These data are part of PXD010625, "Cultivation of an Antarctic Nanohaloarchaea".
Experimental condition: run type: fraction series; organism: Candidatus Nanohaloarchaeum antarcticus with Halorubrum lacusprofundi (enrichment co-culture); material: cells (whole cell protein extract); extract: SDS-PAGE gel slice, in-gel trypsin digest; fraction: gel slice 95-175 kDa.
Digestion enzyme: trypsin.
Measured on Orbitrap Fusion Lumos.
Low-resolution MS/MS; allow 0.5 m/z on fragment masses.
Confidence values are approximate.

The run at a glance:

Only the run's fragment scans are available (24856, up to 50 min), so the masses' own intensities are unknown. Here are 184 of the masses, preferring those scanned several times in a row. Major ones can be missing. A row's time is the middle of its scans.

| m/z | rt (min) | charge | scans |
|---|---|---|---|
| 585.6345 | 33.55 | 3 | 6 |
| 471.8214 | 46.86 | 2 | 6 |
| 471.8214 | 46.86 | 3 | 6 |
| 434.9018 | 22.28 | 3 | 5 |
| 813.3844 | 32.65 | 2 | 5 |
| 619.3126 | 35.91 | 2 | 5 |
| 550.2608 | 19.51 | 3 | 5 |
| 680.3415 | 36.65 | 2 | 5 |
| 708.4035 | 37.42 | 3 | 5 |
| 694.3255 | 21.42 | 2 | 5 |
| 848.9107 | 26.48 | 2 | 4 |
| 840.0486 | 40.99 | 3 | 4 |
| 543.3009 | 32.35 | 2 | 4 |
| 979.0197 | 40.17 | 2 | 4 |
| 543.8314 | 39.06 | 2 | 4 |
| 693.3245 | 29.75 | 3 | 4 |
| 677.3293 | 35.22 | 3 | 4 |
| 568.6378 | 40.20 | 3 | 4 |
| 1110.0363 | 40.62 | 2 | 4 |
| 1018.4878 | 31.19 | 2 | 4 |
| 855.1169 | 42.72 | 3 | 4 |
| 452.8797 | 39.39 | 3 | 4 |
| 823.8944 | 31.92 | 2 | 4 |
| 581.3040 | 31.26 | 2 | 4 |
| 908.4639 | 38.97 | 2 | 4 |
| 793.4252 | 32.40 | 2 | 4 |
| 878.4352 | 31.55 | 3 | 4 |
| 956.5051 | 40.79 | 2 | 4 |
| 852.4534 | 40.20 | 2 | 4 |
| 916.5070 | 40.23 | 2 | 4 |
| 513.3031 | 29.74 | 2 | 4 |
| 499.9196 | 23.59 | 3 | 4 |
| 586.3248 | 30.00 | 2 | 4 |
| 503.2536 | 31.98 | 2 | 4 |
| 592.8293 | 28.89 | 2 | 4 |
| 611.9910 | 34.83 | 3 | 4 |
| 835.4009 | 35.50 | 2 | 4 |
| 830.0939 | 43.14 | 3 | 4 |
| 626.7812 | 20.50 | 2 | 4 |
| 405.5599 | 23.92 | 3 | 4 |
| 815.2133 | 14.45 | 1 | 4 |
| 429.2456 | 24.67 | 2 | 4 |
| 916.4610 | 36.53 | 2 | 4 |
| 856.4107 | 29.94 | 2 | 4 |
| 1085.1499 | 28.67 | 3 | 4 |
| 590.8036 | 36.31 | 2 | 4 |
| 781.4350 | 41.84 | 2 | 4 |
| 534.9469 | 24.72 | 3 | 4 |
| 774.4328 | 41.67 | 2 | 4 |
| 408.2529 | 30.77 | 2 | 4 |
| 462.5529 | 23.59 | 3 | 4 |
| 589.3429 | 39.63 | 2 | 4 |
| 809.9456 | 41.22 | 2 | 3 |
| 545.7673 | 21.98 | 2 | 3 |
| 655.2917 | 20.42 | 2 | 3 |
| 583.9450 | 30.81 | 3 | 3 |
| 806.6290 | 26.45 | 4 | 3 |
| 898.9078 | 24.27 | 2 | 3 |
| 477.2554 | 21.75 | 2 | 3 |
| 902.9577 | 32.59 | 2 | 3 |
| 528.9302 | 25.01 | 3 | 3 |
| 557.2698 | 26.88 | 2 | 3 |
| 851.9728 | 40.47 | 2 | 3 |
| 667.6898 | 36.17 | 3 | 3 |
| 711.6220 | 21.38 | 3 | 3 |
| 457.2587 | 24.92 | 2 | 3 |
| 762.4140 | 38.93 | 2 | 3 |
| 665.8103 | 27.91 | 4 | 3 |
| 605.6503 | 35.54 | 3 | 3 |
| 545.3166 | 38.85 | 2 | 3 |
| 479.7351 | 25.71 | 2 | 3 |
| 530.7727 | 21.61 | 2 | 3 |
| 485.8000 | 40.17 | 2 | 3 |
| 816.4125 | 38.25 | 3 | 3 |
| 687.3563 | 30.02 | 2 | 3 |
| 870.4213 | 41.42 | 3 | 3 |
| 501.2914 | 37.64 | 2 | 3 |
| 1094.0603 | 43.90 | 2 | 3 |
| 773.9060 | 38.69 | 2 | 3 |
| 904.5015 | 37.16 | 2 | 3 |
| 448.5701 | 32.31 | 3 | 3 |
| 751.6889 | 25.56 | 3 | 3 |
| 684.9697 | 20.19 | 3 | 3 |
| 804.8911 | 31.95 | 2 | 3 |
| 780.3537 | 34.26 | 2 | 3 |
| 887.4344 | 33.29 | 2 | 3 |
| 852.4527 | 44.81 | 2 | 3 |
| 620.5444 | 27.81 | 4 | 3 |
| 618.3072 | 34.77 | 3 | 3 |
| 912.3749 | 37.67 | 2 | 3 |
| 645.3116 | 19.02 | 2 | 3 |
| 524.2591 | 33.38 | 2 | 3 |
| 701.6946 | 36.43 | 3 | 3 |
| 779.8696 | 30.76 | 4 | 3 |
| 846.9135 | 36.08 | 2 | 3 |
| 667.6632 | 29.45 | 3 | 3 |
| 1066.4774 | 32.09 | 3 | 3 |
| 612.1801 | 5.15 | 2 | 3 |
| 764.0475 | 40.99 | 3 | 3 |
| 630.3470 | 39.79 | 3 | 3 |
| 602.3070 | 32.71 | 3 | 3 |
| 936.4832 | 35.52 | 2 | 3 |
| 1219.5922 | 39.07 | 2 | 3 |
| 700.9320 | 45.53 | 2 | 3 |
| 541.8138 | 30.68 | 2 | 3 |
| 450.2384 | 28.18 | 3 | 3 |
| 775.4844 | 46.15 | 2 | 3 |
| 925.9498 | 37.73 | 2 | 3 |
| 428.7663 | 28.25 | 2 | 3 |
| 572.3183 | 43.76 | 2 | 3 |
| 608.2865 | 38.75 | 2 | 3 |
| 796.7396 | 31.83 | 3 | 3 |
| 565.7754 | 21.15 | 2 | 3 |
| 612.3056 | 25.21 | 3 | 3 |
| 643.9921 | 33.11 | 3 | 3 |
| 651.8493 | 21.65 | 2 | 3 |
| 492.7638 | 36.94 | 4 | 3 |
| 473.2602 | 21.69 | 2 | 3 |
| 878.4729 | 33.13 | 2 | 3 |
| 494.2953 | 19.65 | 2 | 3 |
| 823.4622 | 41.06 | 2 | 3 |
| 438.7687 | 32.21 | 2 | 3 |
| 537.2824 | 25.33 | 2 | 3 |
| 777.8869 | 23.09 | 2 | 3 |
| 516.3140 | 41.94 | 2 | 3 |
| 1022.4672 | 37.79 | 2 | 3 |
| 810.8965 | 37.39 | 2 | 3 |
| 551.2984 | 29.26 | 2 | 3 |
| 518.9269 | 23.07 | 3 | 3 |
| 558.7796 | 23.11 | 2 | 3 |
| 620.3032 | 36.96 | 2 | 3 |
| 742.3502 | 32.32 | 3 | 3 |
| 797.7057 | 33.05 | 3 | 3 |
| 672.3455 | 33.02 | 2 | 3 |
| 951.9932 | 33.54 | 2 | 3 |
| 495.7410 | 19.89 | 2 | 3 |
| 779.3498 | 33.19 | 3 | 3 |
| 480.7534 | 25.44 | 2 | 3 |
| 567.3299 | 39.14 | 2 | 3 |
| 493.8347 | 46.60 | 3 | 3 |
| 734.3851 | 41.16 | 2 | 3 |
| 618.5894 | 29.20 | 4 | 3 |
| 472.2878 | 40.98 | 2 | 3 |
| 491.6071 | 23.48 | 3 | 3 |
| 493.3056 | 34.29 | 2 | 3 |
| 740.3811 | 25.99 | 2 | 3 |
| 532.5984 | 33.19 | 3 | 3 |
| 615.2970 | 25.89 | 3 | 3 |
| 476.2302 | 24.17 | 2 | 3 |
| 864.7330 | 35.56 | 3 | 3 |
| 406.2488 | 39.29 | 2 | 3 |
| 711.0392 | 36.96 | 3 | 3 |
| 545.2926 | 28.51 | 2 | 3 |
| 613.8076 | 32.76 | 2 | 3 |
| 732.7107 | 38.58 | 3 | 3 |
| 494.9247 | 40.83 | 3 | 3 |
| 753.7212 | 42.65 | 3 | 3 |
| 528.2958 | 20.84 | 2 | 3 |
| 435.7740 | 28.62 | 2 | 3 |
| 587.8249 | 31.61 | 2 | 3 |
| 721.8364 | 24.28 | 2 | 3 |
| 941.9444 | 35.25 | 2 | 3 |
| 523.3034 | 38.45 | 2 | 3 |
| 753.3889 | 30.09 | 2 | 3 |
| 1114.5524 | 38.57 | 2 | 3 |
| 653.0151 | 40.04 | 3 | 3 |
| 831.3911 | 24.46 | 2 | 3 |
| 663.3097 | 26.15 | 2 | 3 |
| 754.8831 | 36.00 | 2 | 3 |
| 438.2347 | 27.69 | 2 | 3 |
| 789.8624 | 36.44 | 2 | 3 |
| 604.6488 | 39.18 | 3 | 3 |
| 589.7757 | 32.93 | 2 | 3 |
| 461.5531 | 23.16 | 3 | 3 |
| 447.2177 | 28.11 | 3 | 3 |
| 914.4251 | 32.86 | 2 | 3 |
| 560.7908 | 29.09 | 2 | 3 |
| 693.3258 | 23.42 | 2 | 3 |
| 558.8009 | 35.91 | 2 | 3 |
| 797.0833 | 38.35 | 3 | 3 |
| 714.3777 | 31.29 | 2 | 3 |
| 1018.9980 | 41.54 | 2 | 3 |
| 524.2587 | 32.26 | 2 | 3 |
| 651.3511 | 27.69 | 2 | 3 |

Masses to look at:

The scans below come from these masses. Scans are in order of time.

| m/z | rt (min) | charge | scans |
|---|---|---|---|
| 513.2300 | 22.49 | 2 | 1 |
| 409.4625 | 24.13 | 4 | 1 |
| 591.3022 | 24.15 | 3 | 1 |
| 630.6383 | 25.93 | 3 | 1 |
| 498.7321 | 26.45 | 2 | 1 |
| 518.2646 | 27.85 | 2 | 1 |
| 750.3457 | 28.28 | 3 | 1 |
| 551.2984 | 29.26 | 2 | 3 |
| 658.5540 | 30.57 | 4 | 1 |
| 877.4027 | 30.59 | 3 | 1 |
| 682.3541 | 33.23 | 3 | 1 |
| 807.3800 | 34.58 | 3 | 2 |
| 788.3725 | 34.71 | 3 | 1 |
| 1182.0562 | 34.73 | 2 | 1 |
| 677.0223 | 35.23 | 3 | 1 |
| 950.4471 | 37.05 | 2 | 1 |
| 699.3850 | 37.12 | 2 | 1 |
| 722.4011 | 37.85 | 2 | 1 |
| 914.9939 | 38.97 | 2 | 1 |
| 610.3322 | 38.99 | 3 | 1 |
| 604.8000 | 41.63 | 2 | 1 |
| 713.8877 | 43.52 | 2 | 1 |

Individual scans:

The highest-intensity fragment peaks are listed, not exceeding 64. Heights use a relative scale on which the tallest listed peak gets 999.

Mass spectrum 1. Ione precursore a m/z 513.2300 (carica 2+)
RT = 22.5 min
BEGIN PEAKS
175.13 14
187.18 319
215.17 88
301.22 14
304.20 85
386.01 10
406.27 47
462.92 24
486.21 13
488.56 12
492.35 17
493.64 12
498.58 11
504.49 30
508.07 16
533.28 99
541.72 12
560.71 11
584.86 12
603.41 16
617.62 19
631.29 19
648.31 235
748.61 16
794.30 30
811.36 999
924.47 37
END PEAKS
Candidate peptides:
* TLYDNDER - very strong, 99%
Peak labels: y1 at 175.13 | a2 at 187.18 | b2 at 215.17 | y2 at 304.20 | y6++ at 406.27 | y7++ at 462.92 | parent-H2O++ at 504.49 | y4 at 533.28 | y5 at 648.31 | y6-NH3 at 794.30 | y6 at 811.36 | y7 at 924.47

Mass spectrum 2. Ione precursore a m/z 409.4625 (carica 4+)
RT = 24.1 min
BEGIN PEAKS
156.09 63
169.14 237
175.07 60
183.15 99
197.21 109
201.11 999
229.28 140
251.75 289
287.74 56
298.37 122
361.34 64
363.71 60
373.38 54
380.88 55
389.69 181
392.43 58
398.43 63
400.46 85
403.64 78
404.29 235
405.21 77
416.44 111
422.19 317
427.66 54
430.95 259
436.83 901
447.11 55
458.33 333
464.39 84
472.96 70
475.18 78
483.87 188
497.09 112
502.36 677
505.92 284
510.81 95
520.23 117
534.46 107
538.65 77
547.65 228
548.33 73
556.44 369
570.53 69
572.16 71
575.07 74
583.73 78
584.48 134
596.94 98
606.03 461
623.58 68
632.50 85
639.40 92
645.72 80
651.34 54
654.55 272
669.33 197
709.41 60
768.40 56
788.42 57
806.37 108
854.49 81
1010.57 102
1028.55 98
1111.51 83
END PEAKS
Candidate peptides: unknown

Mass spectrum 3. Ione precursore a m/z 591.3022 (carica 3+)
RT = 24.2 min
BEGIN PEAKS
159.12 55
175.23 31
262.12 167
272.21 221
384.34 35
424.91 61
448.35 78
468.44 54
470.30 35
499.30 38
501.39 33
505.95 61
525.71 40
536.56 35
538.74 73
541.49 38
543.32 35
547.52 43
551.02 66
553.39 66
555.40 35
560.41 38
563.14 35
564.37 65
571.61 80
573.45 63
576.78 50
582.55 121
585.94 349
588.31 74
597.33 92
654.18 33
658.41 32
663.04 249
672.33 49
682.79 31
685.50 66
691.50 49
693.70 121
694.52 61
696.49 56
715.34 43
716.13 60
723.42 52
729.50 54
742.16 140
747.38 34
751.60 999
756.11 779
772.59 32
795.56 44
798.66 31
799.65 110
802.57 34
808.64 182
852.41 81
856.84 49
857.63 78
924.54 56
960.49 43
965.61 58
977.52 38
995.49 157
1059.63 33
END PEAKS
Candidate peptides:
* RIPTEVVEREDGESR - very strong, 99%
Peak labels: y1 at 175.23 | y2 at 262.12 | y7++ at 424.91 | y4 at 448.35 | b4 at 468.44 | y9++ at 538.74 | y5 at 563.14 | y10++ at 588.31 | b5 at 597.33 | b11++ at 663.04 | b12++ at 691.50 | b6 at 696.49 | y13++ at 751.60 | b13++ at 756.11 | b7 at 795.56 | b14++ or y14-H2O++ at 799.65 | y14++ at 808.64 | b8 at 924.54 | y8 at 977.52

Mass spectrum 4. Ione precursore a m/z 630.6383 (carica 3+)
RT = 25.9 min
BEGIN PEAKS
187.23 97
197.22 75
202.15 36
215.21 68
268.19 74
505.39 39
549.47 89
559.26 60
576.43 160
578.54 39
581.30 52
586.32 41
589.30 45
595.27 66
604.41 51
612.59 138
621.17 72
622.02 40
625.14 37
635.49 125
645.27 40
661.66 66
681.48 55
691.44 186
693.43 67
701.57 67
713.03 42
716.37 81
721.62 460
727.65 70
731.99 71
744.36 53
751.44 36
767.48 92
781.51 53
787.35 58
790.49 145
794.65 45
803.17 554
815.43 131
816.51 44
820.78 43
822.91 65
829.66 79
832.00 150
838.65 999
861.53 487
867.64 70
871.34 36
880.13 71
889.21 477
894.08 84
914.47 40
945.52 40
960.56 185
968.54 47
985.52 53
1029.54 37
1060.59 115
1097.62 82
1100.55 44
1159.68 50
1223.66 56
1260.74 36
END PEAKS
Candidate peptides:
* LTAYGDGDHVAVDATTQR - very strong, 99%
Peak labels: a2 at 187.23 | b2-H2O at 197.22 | b2 at 215.21 | b3-H2O at 268.19 | y4 at 505.39 | y10++ at 549.47 | y5 at 576.43 | y12++ at 635.49 | y6 at 691.44 | y14++ at 721.62 | y7 at 790.49 | y15++ at 803.17 | y16++ at 838.65 | y8 at 861.53 | y17++ at 889.21 | y9 at 960.56 | b10 at 1029.54 | y10 at 1097.62 | b11 at 1100.55

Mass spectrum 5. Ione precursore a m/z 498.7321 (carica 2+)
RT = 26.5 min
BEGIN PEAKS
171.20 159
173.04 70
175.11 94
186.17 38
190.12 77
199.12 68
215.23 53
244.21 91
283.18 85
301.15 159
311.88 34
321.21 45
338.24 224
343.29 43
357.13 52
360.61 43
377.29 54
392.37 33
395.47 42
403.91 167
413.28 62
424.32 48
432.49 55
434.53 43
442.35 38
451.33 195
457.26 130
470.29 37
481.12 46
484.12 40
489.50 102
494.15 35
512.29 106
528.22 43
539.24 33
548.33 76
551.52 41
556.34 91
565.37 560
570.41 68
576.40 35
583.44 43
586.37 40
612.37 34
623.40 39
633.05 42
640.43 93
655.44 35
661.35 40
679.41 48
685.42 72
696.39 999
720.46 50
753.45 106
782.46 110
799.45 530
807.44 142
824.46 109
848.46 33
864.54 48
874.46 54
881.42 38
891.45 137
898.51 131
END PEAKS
Candidate peptides:
* DGQMNLYR - very strong, 99%
Peak labels: b2 at 173.04 | y1 at 175.11 | b3-H2O at 283.18 | b3 at 301.15 | y2-NH3 at 321.21 | y2 at 338.24 | y3 at 451.33 | b5-H2O at 528.22 | y4-NH3 at 548.33 | y4 at 565.37 | y5-NH3 at 679.41 | y5 at 696.39 | y6-NH3 at 807.44 | y6 at 824.46 | y7-NH3 at 864.54 | y7 at 881.42

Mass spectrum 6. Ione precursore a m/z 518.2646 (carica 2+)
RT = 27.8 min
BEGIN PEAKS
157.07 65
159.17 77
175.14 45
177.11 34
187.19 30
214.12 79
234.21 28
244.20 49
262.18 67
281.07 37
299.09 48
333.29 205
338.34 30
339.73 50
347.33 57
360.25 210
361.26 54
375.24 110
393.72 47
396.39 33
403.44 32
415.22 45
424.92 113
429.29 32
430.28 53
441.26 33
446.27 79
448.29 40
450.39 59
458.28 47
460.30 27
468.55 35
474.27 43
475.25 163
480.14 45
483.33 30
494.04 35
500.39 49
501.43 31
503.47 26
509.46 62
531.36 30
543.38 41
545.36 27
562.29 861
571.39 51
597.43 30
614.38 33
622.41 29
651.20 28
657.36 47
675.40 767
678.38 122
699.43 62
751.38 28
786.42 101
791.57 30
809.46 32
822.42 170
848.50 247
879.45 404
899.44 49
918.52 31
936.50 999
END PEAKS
Candidate peptides:
* VGGFLSDGQR - very strong, 99%
Peak labels: b2 at 157.07 | y1 at 175.14 | b3 at 214.12 | a4 at 333.29 | y3 at 360.25 | b4 at 361.26 | a5 at 446.27 | y4-NH3 at 458.28 | b5 at 474.27 | y4 at 475.25 | b6-H2O at 543.38 | y5 at 562.29 | y6-H2O at 657.36 | y6 at 675.40 | y7 at 822.42 | y8 at 879.45 | y9-H2O at 918.52 | y9 at 936.50

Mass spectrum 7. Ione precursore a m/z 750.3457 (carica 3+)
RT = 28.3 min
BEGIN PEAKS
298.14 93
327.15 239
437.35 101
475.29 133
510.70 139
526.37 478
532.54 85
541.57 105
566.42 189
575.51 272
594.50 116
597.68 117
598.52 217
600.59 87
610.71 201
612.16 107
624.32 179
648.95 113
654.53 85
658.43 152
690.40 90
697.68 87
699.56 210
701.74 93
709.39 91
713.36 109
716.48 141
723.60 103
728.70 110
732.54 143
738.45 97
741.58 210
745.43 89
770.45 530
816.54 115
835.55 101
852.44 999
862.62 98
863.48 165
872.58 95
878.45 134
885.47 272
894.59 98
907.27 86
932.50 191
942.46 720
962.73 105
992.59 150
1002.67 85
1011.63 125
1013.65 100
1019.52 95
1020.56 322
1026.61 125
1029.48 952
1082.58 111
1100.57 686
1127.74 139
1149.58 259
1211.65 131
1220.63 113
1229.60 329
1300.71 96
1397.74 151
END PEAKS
Candidate peptides:
* SRGPQPGGDPAEASGDGFEYVR - very strong, 99%
Peak labels: y3 at 437.35 | b10++ at 475.29 | b11++ at 510.70 | b5 at 526.37 | y4 or b12-H2O++ at 566.42 | b12++ at 575.51 | b13++ at 610.71 | b14++ at 654.53 | y13++ at 699.56 | a8 at 709.39 | y5 at 713.36 | y6 at 770.45 | b9 at 852.44 | y17++ at 862.62 | y7 at 885.47 | b19++ at 907.27 | b10-NH3 at 932.50 | y8 at 942.46 | b11 at 1020.56 | y9 at 1029.48 | y10-H2O at 1082.58 | y10 at 1100.57 | b12 at 1149.58 | b13 at 1220.63 | y11 at 1229.60 | y12 at 1300.71 | y13 at 1397.74

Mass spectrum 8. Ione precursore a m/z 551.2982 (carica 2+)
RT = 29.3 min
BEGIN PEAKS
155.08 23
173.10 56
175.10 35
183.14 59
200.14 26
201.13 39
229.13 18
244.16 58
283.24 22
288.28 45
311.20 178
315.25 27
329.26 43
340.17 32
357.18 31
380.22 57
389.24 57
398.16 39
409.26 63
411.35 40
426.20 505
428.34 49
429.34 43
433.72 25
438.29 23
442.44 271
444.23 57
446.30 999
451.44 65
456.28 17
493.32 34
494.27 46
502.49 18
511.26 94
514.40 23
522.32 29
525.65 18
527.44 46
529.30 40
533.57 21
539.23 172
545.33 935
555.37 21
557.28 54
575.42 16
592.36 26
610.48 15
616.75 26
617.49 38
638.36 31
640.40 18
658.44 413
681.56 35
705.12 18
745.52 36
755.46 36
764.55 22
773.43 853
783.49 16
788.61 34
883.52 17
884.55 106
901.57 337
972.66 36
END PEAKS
Candidate peptides:
* EAQDLVGTLR - very strong, 99%
Peak labels: a2 at 173.10 | y1 at 175.10 | b2-H2O at 183.14 | b2 at 201.13 | y2 at 288.28 | b3-H2O at 311.20 | b3 at 329.26 | y3 at 389.24 | b4-H2O at 426.20 | y4-H2O at 428.34 | y8-H2O++ at 442.44 | b4 at 444.23 | y4 at 446.30 | y5-H2O at 527.44 | a5 at 529.30 | b5-H2O at 539.23 | y5 at 545.33 | b5 at 557.28 | b6-H2O at 638.36 | y6-H2O at 640.40 | y6 at 658.44 | y7-H2O at 755.46 | y7 at 773.43 | y8-H2O at 883.52 | y8-NH3 at 884.55 | y8 at 901.57 | y9 at 972.66

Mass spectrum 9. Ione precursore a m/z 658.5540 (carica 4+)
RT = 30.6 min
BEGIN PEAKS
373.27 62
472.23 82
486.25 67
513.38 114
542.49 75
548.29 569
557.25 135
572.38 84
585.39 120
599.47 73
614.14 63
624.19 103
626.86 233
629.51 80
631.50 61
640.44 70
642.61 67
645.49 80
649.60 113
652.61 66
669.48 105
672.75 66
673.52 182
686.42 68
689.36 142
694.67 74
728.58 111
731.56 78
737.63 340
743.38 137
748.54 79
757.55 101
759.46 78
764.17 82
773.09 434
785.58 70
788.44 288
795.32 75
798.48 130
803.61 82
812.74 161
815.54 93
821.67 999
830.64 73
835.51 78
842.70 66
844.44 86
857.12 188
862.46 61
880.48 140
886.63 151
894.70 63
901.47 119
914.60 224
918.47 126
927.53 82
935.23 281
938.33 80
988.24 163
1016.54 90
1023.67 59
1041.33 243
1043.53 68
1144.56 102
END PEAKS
Candidate peptides:
* VDEQLAFDAPAESLTYHGHC[+57.0215]NQK via the M+1 peak - very strong, 99%
Peak labels: b4 at 472.23 | y14+++ at 548.29 | b5 at 585.39 | y10++ at 629.51 | y5 at 686.42 | y12++ at 737.63 | y6 at 743.38 | y13++ at 773.09 | b7 at 803.61 | y14++ at 821.67 | y15++ at 857.12 | y7-H2O at 862.46 | y7 at 880.48 | b8-NH3 at 901.47 | y16++ at 914.60 | b8 at 918.47 | y17++ at 988.24 | y18++ at 1023.67 | y8 at 1043.53 | y9 at 1144.56

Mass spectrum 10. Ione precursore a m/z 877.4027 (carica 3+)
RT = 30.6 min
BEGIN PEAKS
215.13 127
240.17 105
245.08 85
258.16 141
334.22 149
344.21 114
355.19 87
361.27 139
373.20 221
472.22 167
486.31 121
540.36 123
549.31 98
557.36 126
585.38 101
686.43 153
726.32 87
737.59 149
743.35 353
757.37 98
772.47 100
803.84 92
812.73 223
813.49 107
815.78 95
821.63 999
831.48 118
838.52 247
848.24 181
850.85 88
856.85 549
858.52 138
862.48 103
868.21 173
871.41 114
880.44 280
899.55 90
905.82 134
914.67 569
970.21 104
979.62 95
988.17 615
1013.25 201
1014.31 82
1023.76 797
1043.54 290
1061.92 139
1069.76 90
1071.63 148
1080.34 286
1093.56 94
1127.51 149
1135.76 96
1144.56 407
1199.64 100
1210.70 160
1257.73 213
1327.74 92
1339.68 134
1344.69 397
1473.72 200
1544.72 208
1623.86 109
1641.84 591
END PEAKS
Candidate peptides:
* VDEQLAFDAPAESLTYHGHC[+57.0215]NQK - very strong, 99%
Peak labels: b2 at 215.13 | y2-NH3 at 258.16 | b3 at 344.21 | b4 at 472.22 | y4 at 549.31 | a5 at 557.36 | b5 at 585.38 | y5 at 686.43 | y6-NH3 at 726.32 | y12++ at 737.59 | y6 at 743.35 | y14++ at 821.63 | y15++ at 856.85 | y7-H2O at 862.48 | parent-H2O+++ at 871.41 | y7 at 880.44 | y16++ at 914.67 | y17++ at 988.17 | y18++ at 1023.76 | y8 at 1043.54 | y19++ at 1080.34 | y9-NH3 at 1127.51 | y9 at 1144.56 | y21-H2O++ at 1199.64 | y10 at 1257.73 | y11 at 1344.69 | y12 at 1473.72 | y13 at 1544.72 | y14 at 1641.84

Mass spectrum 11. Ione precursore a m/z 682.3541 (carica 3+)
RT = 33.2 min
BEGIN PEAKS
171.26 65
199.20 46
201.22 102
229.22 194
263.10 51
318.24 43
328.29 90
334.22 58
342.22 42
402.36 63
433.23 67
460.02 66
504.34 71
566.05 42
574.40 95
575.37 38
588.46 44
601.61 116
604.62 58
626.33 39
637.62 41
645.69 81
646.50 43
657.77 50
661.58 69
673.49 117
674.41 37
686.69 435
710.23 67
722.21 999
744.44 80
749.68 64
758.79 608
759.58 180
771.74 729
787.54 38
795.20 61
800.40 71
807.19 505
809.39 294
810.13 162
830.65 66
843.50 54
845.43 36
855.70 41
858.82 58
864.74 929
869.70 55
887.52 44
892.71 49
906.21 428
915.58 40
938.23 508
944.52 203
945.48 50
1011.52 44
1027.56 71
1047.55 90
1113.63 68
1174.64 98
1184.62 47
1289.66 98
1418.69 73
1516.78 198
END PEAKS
Candidate peptides:
* AVM[+15.9949]DAVAGIAPDRELPTFR - very strong, 99%
Peak labels: b2 at 171.26 | b3 at 318.24 | b4 at 433.23 | b5 at 504.34 | y9++ at 566.05 | y10++ at 601.61 | y11++ at 657.77 | y12++ at 686.69 | y13++ at 722.21 | y6-H2O at 744.44 | y14++ at 771.74 | y15++ at 807.19 | y16++ at 864.74 | b10 at 915.58 | y17++ at 938.23 | y10-NH3 at 1184.62

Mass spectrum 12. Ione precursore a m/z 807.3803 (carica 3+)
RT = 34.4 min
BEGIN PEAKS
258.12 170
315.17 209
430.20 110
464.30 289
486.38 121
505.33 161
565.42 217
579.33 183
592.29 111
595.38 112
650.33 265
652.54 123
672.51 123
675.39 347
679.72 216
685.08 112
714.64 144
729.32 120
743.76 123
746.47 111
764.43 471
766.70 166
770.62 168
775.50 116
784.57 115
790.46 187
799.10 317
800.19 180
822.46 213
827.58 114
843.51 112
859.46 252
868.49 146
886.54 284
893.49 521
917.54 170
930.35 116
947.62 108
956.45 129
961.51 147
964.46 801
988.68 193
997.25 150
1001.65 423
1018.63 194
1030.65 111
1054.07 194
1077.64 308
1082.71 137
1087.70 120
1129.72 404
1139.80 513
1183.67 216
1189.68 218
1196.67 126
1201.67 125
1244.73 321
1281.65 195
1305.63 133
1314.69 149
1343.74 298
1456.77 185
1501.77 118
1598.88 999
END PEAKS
Candidate peptides:
* AADAD[+57.0215]AIHPGYGFLAENADFAAR - very weak, 25%
* AAD[+57.0215]ADAIHPGYGFLAENADFAAR - very weak, 25%
* [+57.0215]-AADADAIHPGYGFLAENADFAAR - very weak, 15%
* AADADAIH[+57.0215]PGYGFLAENADFAAR - very weak, 5%
The doubt is over which residue is modified.
Peak labels under the best match: b3 at 258.12 | y4 at 464.30 | y5 at 579.33 | y6 at 650.33 | b13++ at 672.51 | b14++ at 729.32 | y7-H2O at 746.47 | y7 at 764.43 | b8 at 822.46 | y16-H2O++ at 859.46 | y16++ at 868.49 | y8 at 893.49 | y9 at 964.46 | y10 at 1077.64 | y21++ at 1139.80 | b12 at 1196.67 | y12 at 1281.65 | b13 at 1343.74 | b14 at 1456.77 | y14 at 1501.77 | y15 at 1598.88

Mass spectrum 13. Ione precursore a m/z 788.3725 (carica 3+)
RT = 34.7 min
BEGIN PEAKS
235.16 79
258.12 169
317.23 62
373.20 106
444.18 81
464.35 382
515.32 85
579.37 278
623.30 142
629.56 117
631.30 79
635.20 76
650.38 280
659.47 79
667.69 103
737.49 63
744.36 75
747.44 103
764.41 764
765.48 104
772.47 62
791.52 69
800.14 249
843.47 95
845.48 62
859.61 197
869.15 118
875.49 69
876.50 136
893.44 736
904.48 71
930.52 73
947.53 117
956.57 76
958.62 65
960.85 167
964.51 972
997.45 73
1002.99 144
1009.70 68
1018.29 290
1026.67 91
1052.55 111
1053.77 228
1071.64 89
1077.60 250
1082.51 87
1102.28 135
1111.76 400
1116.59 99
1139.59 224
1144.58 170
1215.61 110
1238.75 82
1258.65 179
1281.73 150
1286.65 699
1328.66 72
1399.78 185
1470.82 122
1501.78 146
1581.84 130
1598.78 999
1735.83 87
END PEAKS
Candidate peptides:
* AADADAIHPGYGFLAENADFAAR - very strong, 99%
Peak labels: b3 at 258.12 | y3 at 317.23 | b5 at 444.18 | y4 at 464.35 | b6 at 515.32 | y5 at 579.37 | y6 at 650.38 | a8 at 737.49 | b8-H2O or y7-NH3 at 747.44 | y7 at 764.41 | y15++ at 800.14 | b9-NH3 at 845.48 | y16-H2O++ at 859.61 | y8-H2O at 875.49 | y8-NH3 at 876.50 | y8 at 893.44 | y9-NH3 at 947.53 | y18++ at 960.85 | y9 at 964.51 | y19++ at 1018.29 | y20++ at 1053.77 | y10 at 1077.60 | b11 at 1082.51 | y21-H2O++ at 1102.28 | b12 at 1139.59 | y12 at 1281.73 | b13 at 1286.65 | b14 at 1399.78 | b15 at 1470.82 | y14 at 1501.78 | b16-H2O or y15-NH3 at 1581.84 | y15 at 1598.78 | y16 at 1735.83

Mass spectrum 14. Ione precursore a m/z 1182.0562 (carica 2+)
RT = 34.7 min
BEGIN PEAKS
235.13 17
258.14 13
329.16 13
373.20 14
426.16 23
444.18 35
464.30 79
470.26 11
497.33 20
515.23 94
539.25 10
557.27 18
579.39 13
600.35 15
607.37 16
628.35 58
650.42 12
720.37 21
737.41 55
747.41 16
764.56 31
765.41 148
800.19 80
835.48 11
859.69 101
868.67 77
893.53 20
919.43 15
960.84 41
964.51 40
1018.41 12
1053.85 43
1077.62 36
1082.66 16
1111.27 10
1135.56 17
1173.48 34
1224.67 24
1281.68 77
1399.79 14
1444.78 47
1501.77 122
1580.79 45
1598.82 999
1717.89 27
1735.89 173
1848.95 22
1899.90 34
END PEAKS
Same neutral mass as scan 13, at another charge and at about the same time. Recurring here: scan 13's y10, y12, y14, y15, y15++, y16, y18++ and y20++.
Candidate peptides:
* AADADAIHPGYGFLAENADFAAR - very strong, 99%
Peak labels: b3 at 258.14 | b4 at 329.16 | b5-H2O at 426.16 | b5 at 444.18 | y4 at 464.30 | b6-H2O at 497.33 | b6 at 515.23 | y5 at 579.39 | b7 at 628.35 | y6 at 650.42 | a8 at 737.41 | y7 at 764.56 | b8 at 765.41 | y15++ at 800.19 | y16-H2O++ at 859.69 | y16++ at 868.67 | y8 at 893.53 | y18++ at 960.84 | y9 at 964.51 | y20++ at 1053.85 | y10 at 1077.62 | y11 at 1224.67 | y12 at 1281.68 | b14 at 1399.79 | y13 at 1444.78 | y14 at 1501.77 | y15-H2O at 1580.79 | y15 at 1598.82 | y16-H2O at 1717.89 | y16 at 1735.89 | y17 at 1848.95 | b19 at 1899.90

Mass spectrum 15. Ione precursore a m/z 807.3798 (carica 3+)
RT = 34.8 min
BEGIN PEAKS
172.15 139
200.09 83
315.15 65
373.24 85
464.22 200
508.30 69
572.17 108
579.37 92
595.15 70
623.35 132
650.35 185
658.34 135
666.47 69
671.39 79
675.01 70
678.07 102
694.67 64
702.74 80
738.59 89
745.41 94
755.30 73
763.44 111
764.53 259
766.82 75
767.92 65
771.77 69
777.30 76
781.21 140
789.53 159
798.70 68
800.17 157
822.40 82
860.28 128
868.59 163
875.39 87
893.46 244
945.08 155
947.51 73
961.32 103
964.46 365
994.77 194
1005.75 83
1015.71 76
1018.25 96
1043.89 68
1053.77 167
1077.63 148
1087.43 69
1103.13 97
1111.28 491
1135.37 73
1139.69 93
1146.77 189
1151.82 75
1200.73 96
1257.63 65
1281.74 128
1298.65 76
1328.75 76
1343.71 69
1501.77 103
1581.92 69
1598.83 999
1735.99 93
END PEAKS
Against scan 14, this peptide measures about 57.02 Da heavier. Shared peaks include scan 14's y10, y12, y14, y15, y15++, y16, y16++ and y20++. Moved by the same mass: scan 14's b3 to 315.15, b6 to 572.17, b8 to 822.40.
Candidate peptides:
* [+57.0215]-AADADAIHPGYGFLAENADFAAR - weak, 50%
* AAD[+57.0215]ADAIHPGYGFLAENADFAAR - very weak, 10%
The doubt is over which residue is modified.
Peak labels under the best match: a2 at 172.15 | b2 at 200.09 | b3 at 315.15 | y4 at 464.22 | b6 at 572.17 | y5 at 579.37 | y6 at 650.35 | y20+++ at 702.74 | b15++ or y7 at 764.53 | y15++ at 800.17 | b8 at 822.40 | y16++ at 868.59 | y8-H2O at 875.39 | y8 at 893.46 | y9-NH3 at 947.51 | y9 at 964.46 | y19++ at 1018.25 | y20++ at 1053.77 | y10 at 1077.63 | y21++ at 1111.28 | b11 at 1139.69 | y22++ at 1146.77 | y12 at 1281.74 | b13 at 1343.71 | y14 at 1501.77 | y15 at 1598.83 | y16 at 1735.99

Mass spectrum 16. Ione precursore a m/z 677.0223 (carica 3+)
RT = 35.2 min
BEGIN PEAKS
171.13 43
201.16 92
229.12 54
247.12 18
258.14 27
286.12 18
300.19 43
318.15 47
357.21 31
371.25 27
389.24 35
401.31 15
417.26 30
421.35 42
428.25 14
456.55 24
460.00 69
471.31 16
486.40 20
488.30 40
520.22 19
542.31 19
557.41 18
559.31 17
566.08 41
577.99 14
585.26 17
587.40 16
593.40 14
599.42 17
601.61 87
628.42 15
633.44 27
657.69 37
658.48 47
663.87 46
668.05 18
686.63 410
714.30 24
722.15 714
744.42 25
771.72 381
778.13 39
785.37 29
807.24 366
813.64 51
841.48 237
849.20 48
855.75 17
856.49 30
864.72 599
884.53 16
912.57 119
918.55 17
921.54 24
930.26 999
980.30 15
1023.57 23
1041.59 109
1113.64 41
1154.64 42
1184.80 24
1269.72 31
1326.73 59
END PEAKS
Against scan 11, this peptide measures about 16.00 Da lighter. The peaks in common include that scan's b2, y9++, y10++, y12++, y13++, y14++, y15++ and y16++. Shifted by that mass, divided by the ion's charge: scan 11's b4 to 417.26, b5 to 488.30, y17++ to 930.26.
Candidate peptides:
* AVMDAVAGIAPDRELPTFR - very strong, 99%
Peak labels: b2 at 171.13 | b4 at 417.26 | b5 at 488.30 | y9++ at 566.08 | y10++ at 601.61 | y5 at 633.44 | y12++ at 686.63 | y13++ at 722.15 | y6-H2O at 744.42 | y14++ at 771.72 | y15++ at 807.24 | y16++ at 864.72 | y17++ at 930.26 | y9-NH3 at 1113.64

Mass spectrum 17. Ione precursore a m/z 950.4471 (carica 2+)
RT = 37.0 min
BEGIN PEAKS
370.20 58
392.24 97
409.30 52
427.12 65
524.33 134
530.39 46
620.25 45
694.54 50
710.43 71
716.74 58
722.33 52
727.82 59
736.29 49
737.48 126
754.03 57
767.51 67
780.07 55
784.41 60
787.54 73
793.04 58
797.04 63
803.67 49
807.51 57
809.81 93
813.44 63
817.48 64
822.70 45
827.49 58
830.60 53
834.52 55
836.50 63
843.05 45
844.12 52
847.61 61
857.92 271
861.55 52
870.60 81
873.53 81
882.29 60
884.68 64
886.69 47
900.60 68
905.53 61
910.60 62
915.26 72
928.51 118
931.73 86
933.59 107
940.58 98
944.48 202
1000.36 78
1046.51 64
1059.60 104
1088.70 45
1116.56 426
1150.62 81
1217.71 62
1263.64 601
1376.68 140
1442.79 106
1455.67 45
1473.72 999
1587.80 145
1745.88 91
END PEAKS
Candidate peptides:
* GPGTNPIFGDAYADFTTR - very strong, 99%
Peak labels: b5-H2O at 409.30 | b5 at 427.12 | b6 or y4 at 524.33 | y9++ at 530.39 | b7-NH3 at 620.25 | y6 at 710.43 | y13++ at 737.48 | b8-NH3 at 767.51 | b8 at 784.41 | a9 at 813.44 | y7 at 873.53 | a10 at 928.51 | y8 at 944.48 | y9 at 1059.60 | y10 at 1116.56 | y11 at 1263.64 | y12 or b14 at 1376.68 | y13-H2O at 1455.67 | y13 at 1473.72 | y14 at 1587.80 | y16 at 1745.88

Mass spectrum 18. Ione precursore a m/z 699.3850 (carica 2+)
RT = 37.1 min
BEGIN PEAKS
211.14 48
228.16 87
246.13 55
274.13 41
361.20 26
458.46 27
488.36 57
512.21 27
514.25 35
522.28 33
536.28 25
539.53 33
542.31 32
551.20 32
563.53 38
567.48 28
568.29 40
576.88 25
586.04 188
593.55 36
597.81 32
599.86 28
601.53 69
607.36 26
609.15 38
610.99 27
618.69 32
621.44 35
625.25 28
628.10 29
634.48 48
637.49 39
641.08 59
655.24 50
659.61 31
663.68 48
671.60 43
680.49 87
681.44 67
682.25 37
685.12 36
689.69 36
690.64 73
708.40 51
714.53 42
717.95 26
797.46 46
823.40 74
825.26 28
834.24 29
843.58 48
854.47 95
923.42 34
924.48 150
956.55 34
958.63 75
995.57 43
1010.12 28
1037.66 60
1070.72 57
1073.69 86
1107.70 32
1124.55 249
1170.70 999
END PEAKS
Candidate peptides:
* VQPDDELLLSLR - very strong, 98%
Peak labels: b2-NH3 at 211.14 | b2 at 228.16 | y4 at 488.36 | y10++ at 586.04 | y5 at 601.53 | y6 at 714.53 | b7 at 797.46 | y7 at 843.58 | y8 at 958.63 | a9 at 995.57 | y9 at 1073.69 | y10 at 1170.70

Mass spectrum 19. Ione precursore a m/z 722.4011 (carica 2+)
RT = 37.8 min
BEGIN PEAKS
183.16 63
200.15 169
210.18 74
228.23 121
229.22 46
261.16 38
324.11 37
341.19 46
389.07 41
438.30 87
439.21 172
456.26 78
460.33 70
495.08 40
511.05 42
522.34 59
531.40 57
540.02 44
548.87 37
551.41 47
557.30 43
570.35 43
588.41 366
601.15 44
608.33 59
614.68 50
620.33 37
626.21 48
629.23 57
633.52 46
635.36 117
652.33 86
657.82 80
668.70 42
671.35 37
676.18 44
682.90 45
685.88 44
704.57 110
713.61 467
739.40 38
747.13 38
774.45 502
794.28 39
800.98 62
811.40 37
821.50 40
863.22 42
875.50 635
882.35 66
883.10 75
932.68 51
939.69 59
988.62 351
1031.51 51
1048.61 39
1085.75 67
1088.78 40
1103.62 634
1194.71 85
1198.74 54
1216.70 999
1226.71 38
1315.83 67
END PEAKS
Candidate peptides:
* QVIDLTWGAALTR - very strong, 99%
Peak labels: a2 at 200.15 | b2-H2O at 210.18 | b2 at 228.23 | b3 at 341.19 | b4-H2O at 438.30 | b4-NH3 at 439.21 | b4 at 456.26 | y4 at 460.33 | y5 at 531.40 | b5-H2O at 551.41 | y6-H2O at 570.35 | y6 at 588.41 | b6-H2O at 652.33 | parent-H2O++ at 713.61 | y7 at 774.45 | y8 at 875.50 | y9 at 988.62 | y10 at 1103.62 | y11-H2O at 1198.74 | y11 at 1216.70 | y12 at 1315.83

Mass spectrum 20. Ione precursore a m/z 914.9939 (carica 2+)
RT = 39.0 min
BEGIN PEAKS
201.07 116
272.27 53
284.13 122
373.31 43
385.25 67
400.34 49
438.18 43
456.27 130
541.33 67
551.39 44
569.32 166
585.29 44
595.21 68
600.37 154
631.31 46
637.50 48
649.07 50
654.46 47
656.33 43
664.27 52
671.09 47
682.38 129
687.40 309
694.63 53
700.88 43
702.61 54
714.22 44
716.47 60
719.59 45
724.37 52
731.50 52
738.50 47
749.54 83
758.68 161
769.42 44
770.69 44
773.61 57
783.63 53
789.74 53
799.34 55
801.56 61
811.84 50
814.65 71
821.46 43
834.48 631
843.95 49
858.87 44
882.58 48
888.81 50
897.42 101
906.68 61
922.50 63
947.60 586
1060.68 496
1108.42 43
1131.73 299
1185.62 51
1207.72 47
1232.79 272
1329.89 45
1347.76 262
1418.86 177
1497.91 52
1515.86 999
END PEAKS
Candidate peptides:
* EAIPADTALLFSGVATPR - very strong, 99%
Peak labels: b2 at 201.07 | y2 at 272.27 | y3 at 373.31 | a6 at 569.32 | y6 at 600.37 | y7 at 687.40 | y15-H2O++ at 749.54 | y15++ at 758.68 | b8 at 769.42 | y8 at 834.48 | b9 at 882.58 | y9 at 947.60 | y10 at 1060.68 | y11 at 1131.73 | y12 at 1232.79 | y13-H2O at 1329.89 | y13 at 1347.76 | y14 at 1418.86 | y15-H2O at 1497.91 | y15 at 1515.86

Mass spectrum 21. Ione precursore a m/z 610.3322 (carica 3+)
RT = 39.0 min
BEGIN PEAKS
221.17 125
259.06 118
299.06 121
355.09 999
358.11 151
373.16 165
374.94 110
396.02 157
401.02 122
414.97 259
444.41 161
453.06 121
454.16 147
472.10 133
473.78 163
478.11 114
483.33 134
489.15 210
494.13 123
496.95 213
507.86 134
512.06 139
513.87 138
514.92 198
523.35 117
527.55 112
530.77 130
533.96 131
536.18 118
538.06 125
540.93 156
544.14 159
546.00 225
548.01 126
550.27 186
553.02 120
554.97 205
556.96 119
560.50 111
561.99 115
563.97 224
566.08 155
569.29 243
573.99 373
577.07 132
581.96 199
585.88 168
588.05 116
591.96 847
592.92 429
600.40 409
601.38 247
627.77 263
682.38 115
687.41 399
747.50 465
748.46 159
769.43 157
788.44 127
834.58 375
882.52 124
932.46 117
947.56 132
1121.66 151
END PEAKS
Same neutral mass as scan 20, at another charge and at about the same time. Shared peaks include that scan's b8, b9, y3, y6, y7, y8 and y9.
Candidate peptides:
* EAIPADTALLFSGVATPR - strong, 90%
Peak labels: y3 at 373.16 | y4 at 444.41 | y10++ at 530.77 | y6 at 600.40 | y7 at 687.41 | b8 at 769.43 | y8 at 834.58 | b9 at 882.52 | y9 at 947.56

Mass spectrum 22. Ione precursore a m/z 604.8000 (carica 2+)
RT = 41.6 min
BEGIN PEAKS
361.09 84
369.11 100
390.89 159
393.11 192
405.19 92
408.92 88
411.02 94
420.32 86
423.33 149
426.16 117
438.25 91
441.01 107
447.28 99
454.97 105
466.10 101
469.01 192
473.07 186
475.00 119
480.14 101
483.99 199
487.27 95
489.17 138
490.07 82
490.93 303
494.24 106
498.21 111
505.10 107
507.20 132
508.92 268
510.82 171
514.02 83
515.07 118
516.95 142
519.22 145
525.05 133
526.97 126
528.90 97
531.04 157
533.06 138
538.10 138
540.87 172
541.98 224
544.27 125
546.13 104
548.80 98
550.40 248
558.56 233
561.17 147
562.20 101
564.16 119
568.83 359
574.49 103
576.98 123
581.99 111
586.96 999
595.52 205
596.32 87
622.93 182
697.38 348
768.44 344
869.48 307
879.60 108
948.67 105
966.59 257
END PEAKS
Candidate peptides: unknown

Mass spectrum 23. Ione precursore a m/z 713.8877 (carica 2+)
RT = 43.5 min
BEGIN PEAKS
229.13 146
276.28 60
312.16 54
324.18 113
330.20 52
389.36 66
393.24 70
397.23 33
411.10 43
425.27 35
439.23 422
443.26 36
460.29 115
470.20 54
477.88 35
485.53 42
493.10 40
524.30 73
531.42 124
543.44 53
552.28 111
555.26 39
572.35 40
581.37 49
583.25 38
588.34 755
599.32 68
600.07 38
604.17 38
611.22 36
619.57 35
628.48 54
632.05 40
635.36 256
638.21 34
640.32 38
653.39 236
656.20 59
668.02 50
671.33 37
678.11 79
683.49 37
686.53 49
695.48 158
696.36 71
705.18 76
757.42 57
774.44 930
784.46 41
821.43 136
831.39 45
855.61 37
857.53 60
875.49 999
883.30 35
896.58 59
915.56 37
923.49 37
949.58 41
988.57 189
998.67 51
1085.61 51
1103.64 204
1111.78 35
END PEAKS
Against scan 19, this peptide measures about 17.03 Da lighter. Recurring here: that scan's y4, y5, y6, y7, y8, y9 and y10. Shifted by that mass: scan 19's b3 to 324.18, b4 to 439.23.
Candidate peptides:
* [-17.0265]-QVIDLTWGAALTR - very strong, 99%
Peak labels: y2 at 276.28 | b3 at 324.18 | y3 at 389.36 | b4 at 439.23 | y4-NH3 at 443.26 | y4 at 460.29 | a5 at 524.30 | y5 at 531.42 | b5 at 552.28 | y6 at 588.34 | b6-H2O at 635.36 | b6 at 653.39 | y7-NH3 at 757.42 | y7 at 774.44 | b7-H2O at 821.43 | y8-H2O at 857.53 | y8 at 875.49 | b8 at 896.58 | b9-H2O at 949.58 | y9 at 988.57 | y10-H2O at 1085.61 | y10 at 1103.64

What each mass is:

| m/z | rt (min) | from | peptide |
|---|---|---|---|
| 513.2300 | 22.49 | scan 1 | TLYDNDER |
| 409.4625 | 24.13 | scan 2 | no label |
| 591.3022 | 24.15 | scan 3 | RIPTEVVEREDGESR |
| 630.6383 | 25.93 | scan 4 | LTAYGDGDHVAVDATTQR |
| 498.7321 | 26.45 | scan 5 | DGQMNLYR |
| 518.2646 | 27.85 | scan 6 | VGGFLSDGQR |
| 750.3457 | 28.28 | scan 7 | SRGPQPGGDPAEASGDGFEYVR |
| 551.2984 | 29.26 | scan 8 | EAQDLVGTLR |
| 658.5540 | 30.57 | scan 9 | VDEQLAFDAPAESLTYHGHC[+57.0215]NQK via the M+1 peak |
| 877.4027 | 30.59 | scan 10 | VDEQLAFDAPAESLTYHGHC[+57.0215]NQK |
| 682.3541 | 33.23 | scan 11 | AVM[+15.9949]DAVAGIAPDRELPTFR |
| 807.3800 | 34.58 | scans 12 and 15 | [+57.0215]-AADADAIHPGYGFLAENADFAAR (uncertain) |
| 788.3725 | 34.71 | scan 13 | AADADAIHPGYGFLAENADFAAR |
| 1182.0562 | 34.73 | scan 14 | AADADAIHPGYGFLAENADFAAR |
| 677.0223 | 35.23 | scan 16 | AVMDAVAGIAPDRELPTFR |
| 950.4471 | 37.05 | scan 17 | GPGTNPIFGDAYADFTTR |
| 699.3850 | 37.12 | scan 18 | VQPDDELLLSLR |
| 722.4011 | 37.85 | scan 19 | QVIDLTWGAALTR |
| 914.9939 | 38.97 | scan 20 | EAIPADTALLFSGVATPR |
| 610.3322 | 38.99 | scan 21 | EAIPADTALLFSGVATPR |
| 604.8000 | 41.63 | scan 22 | no label |
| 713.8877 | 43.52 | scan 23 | [-17.0265]-QVIDLTWGAALTR |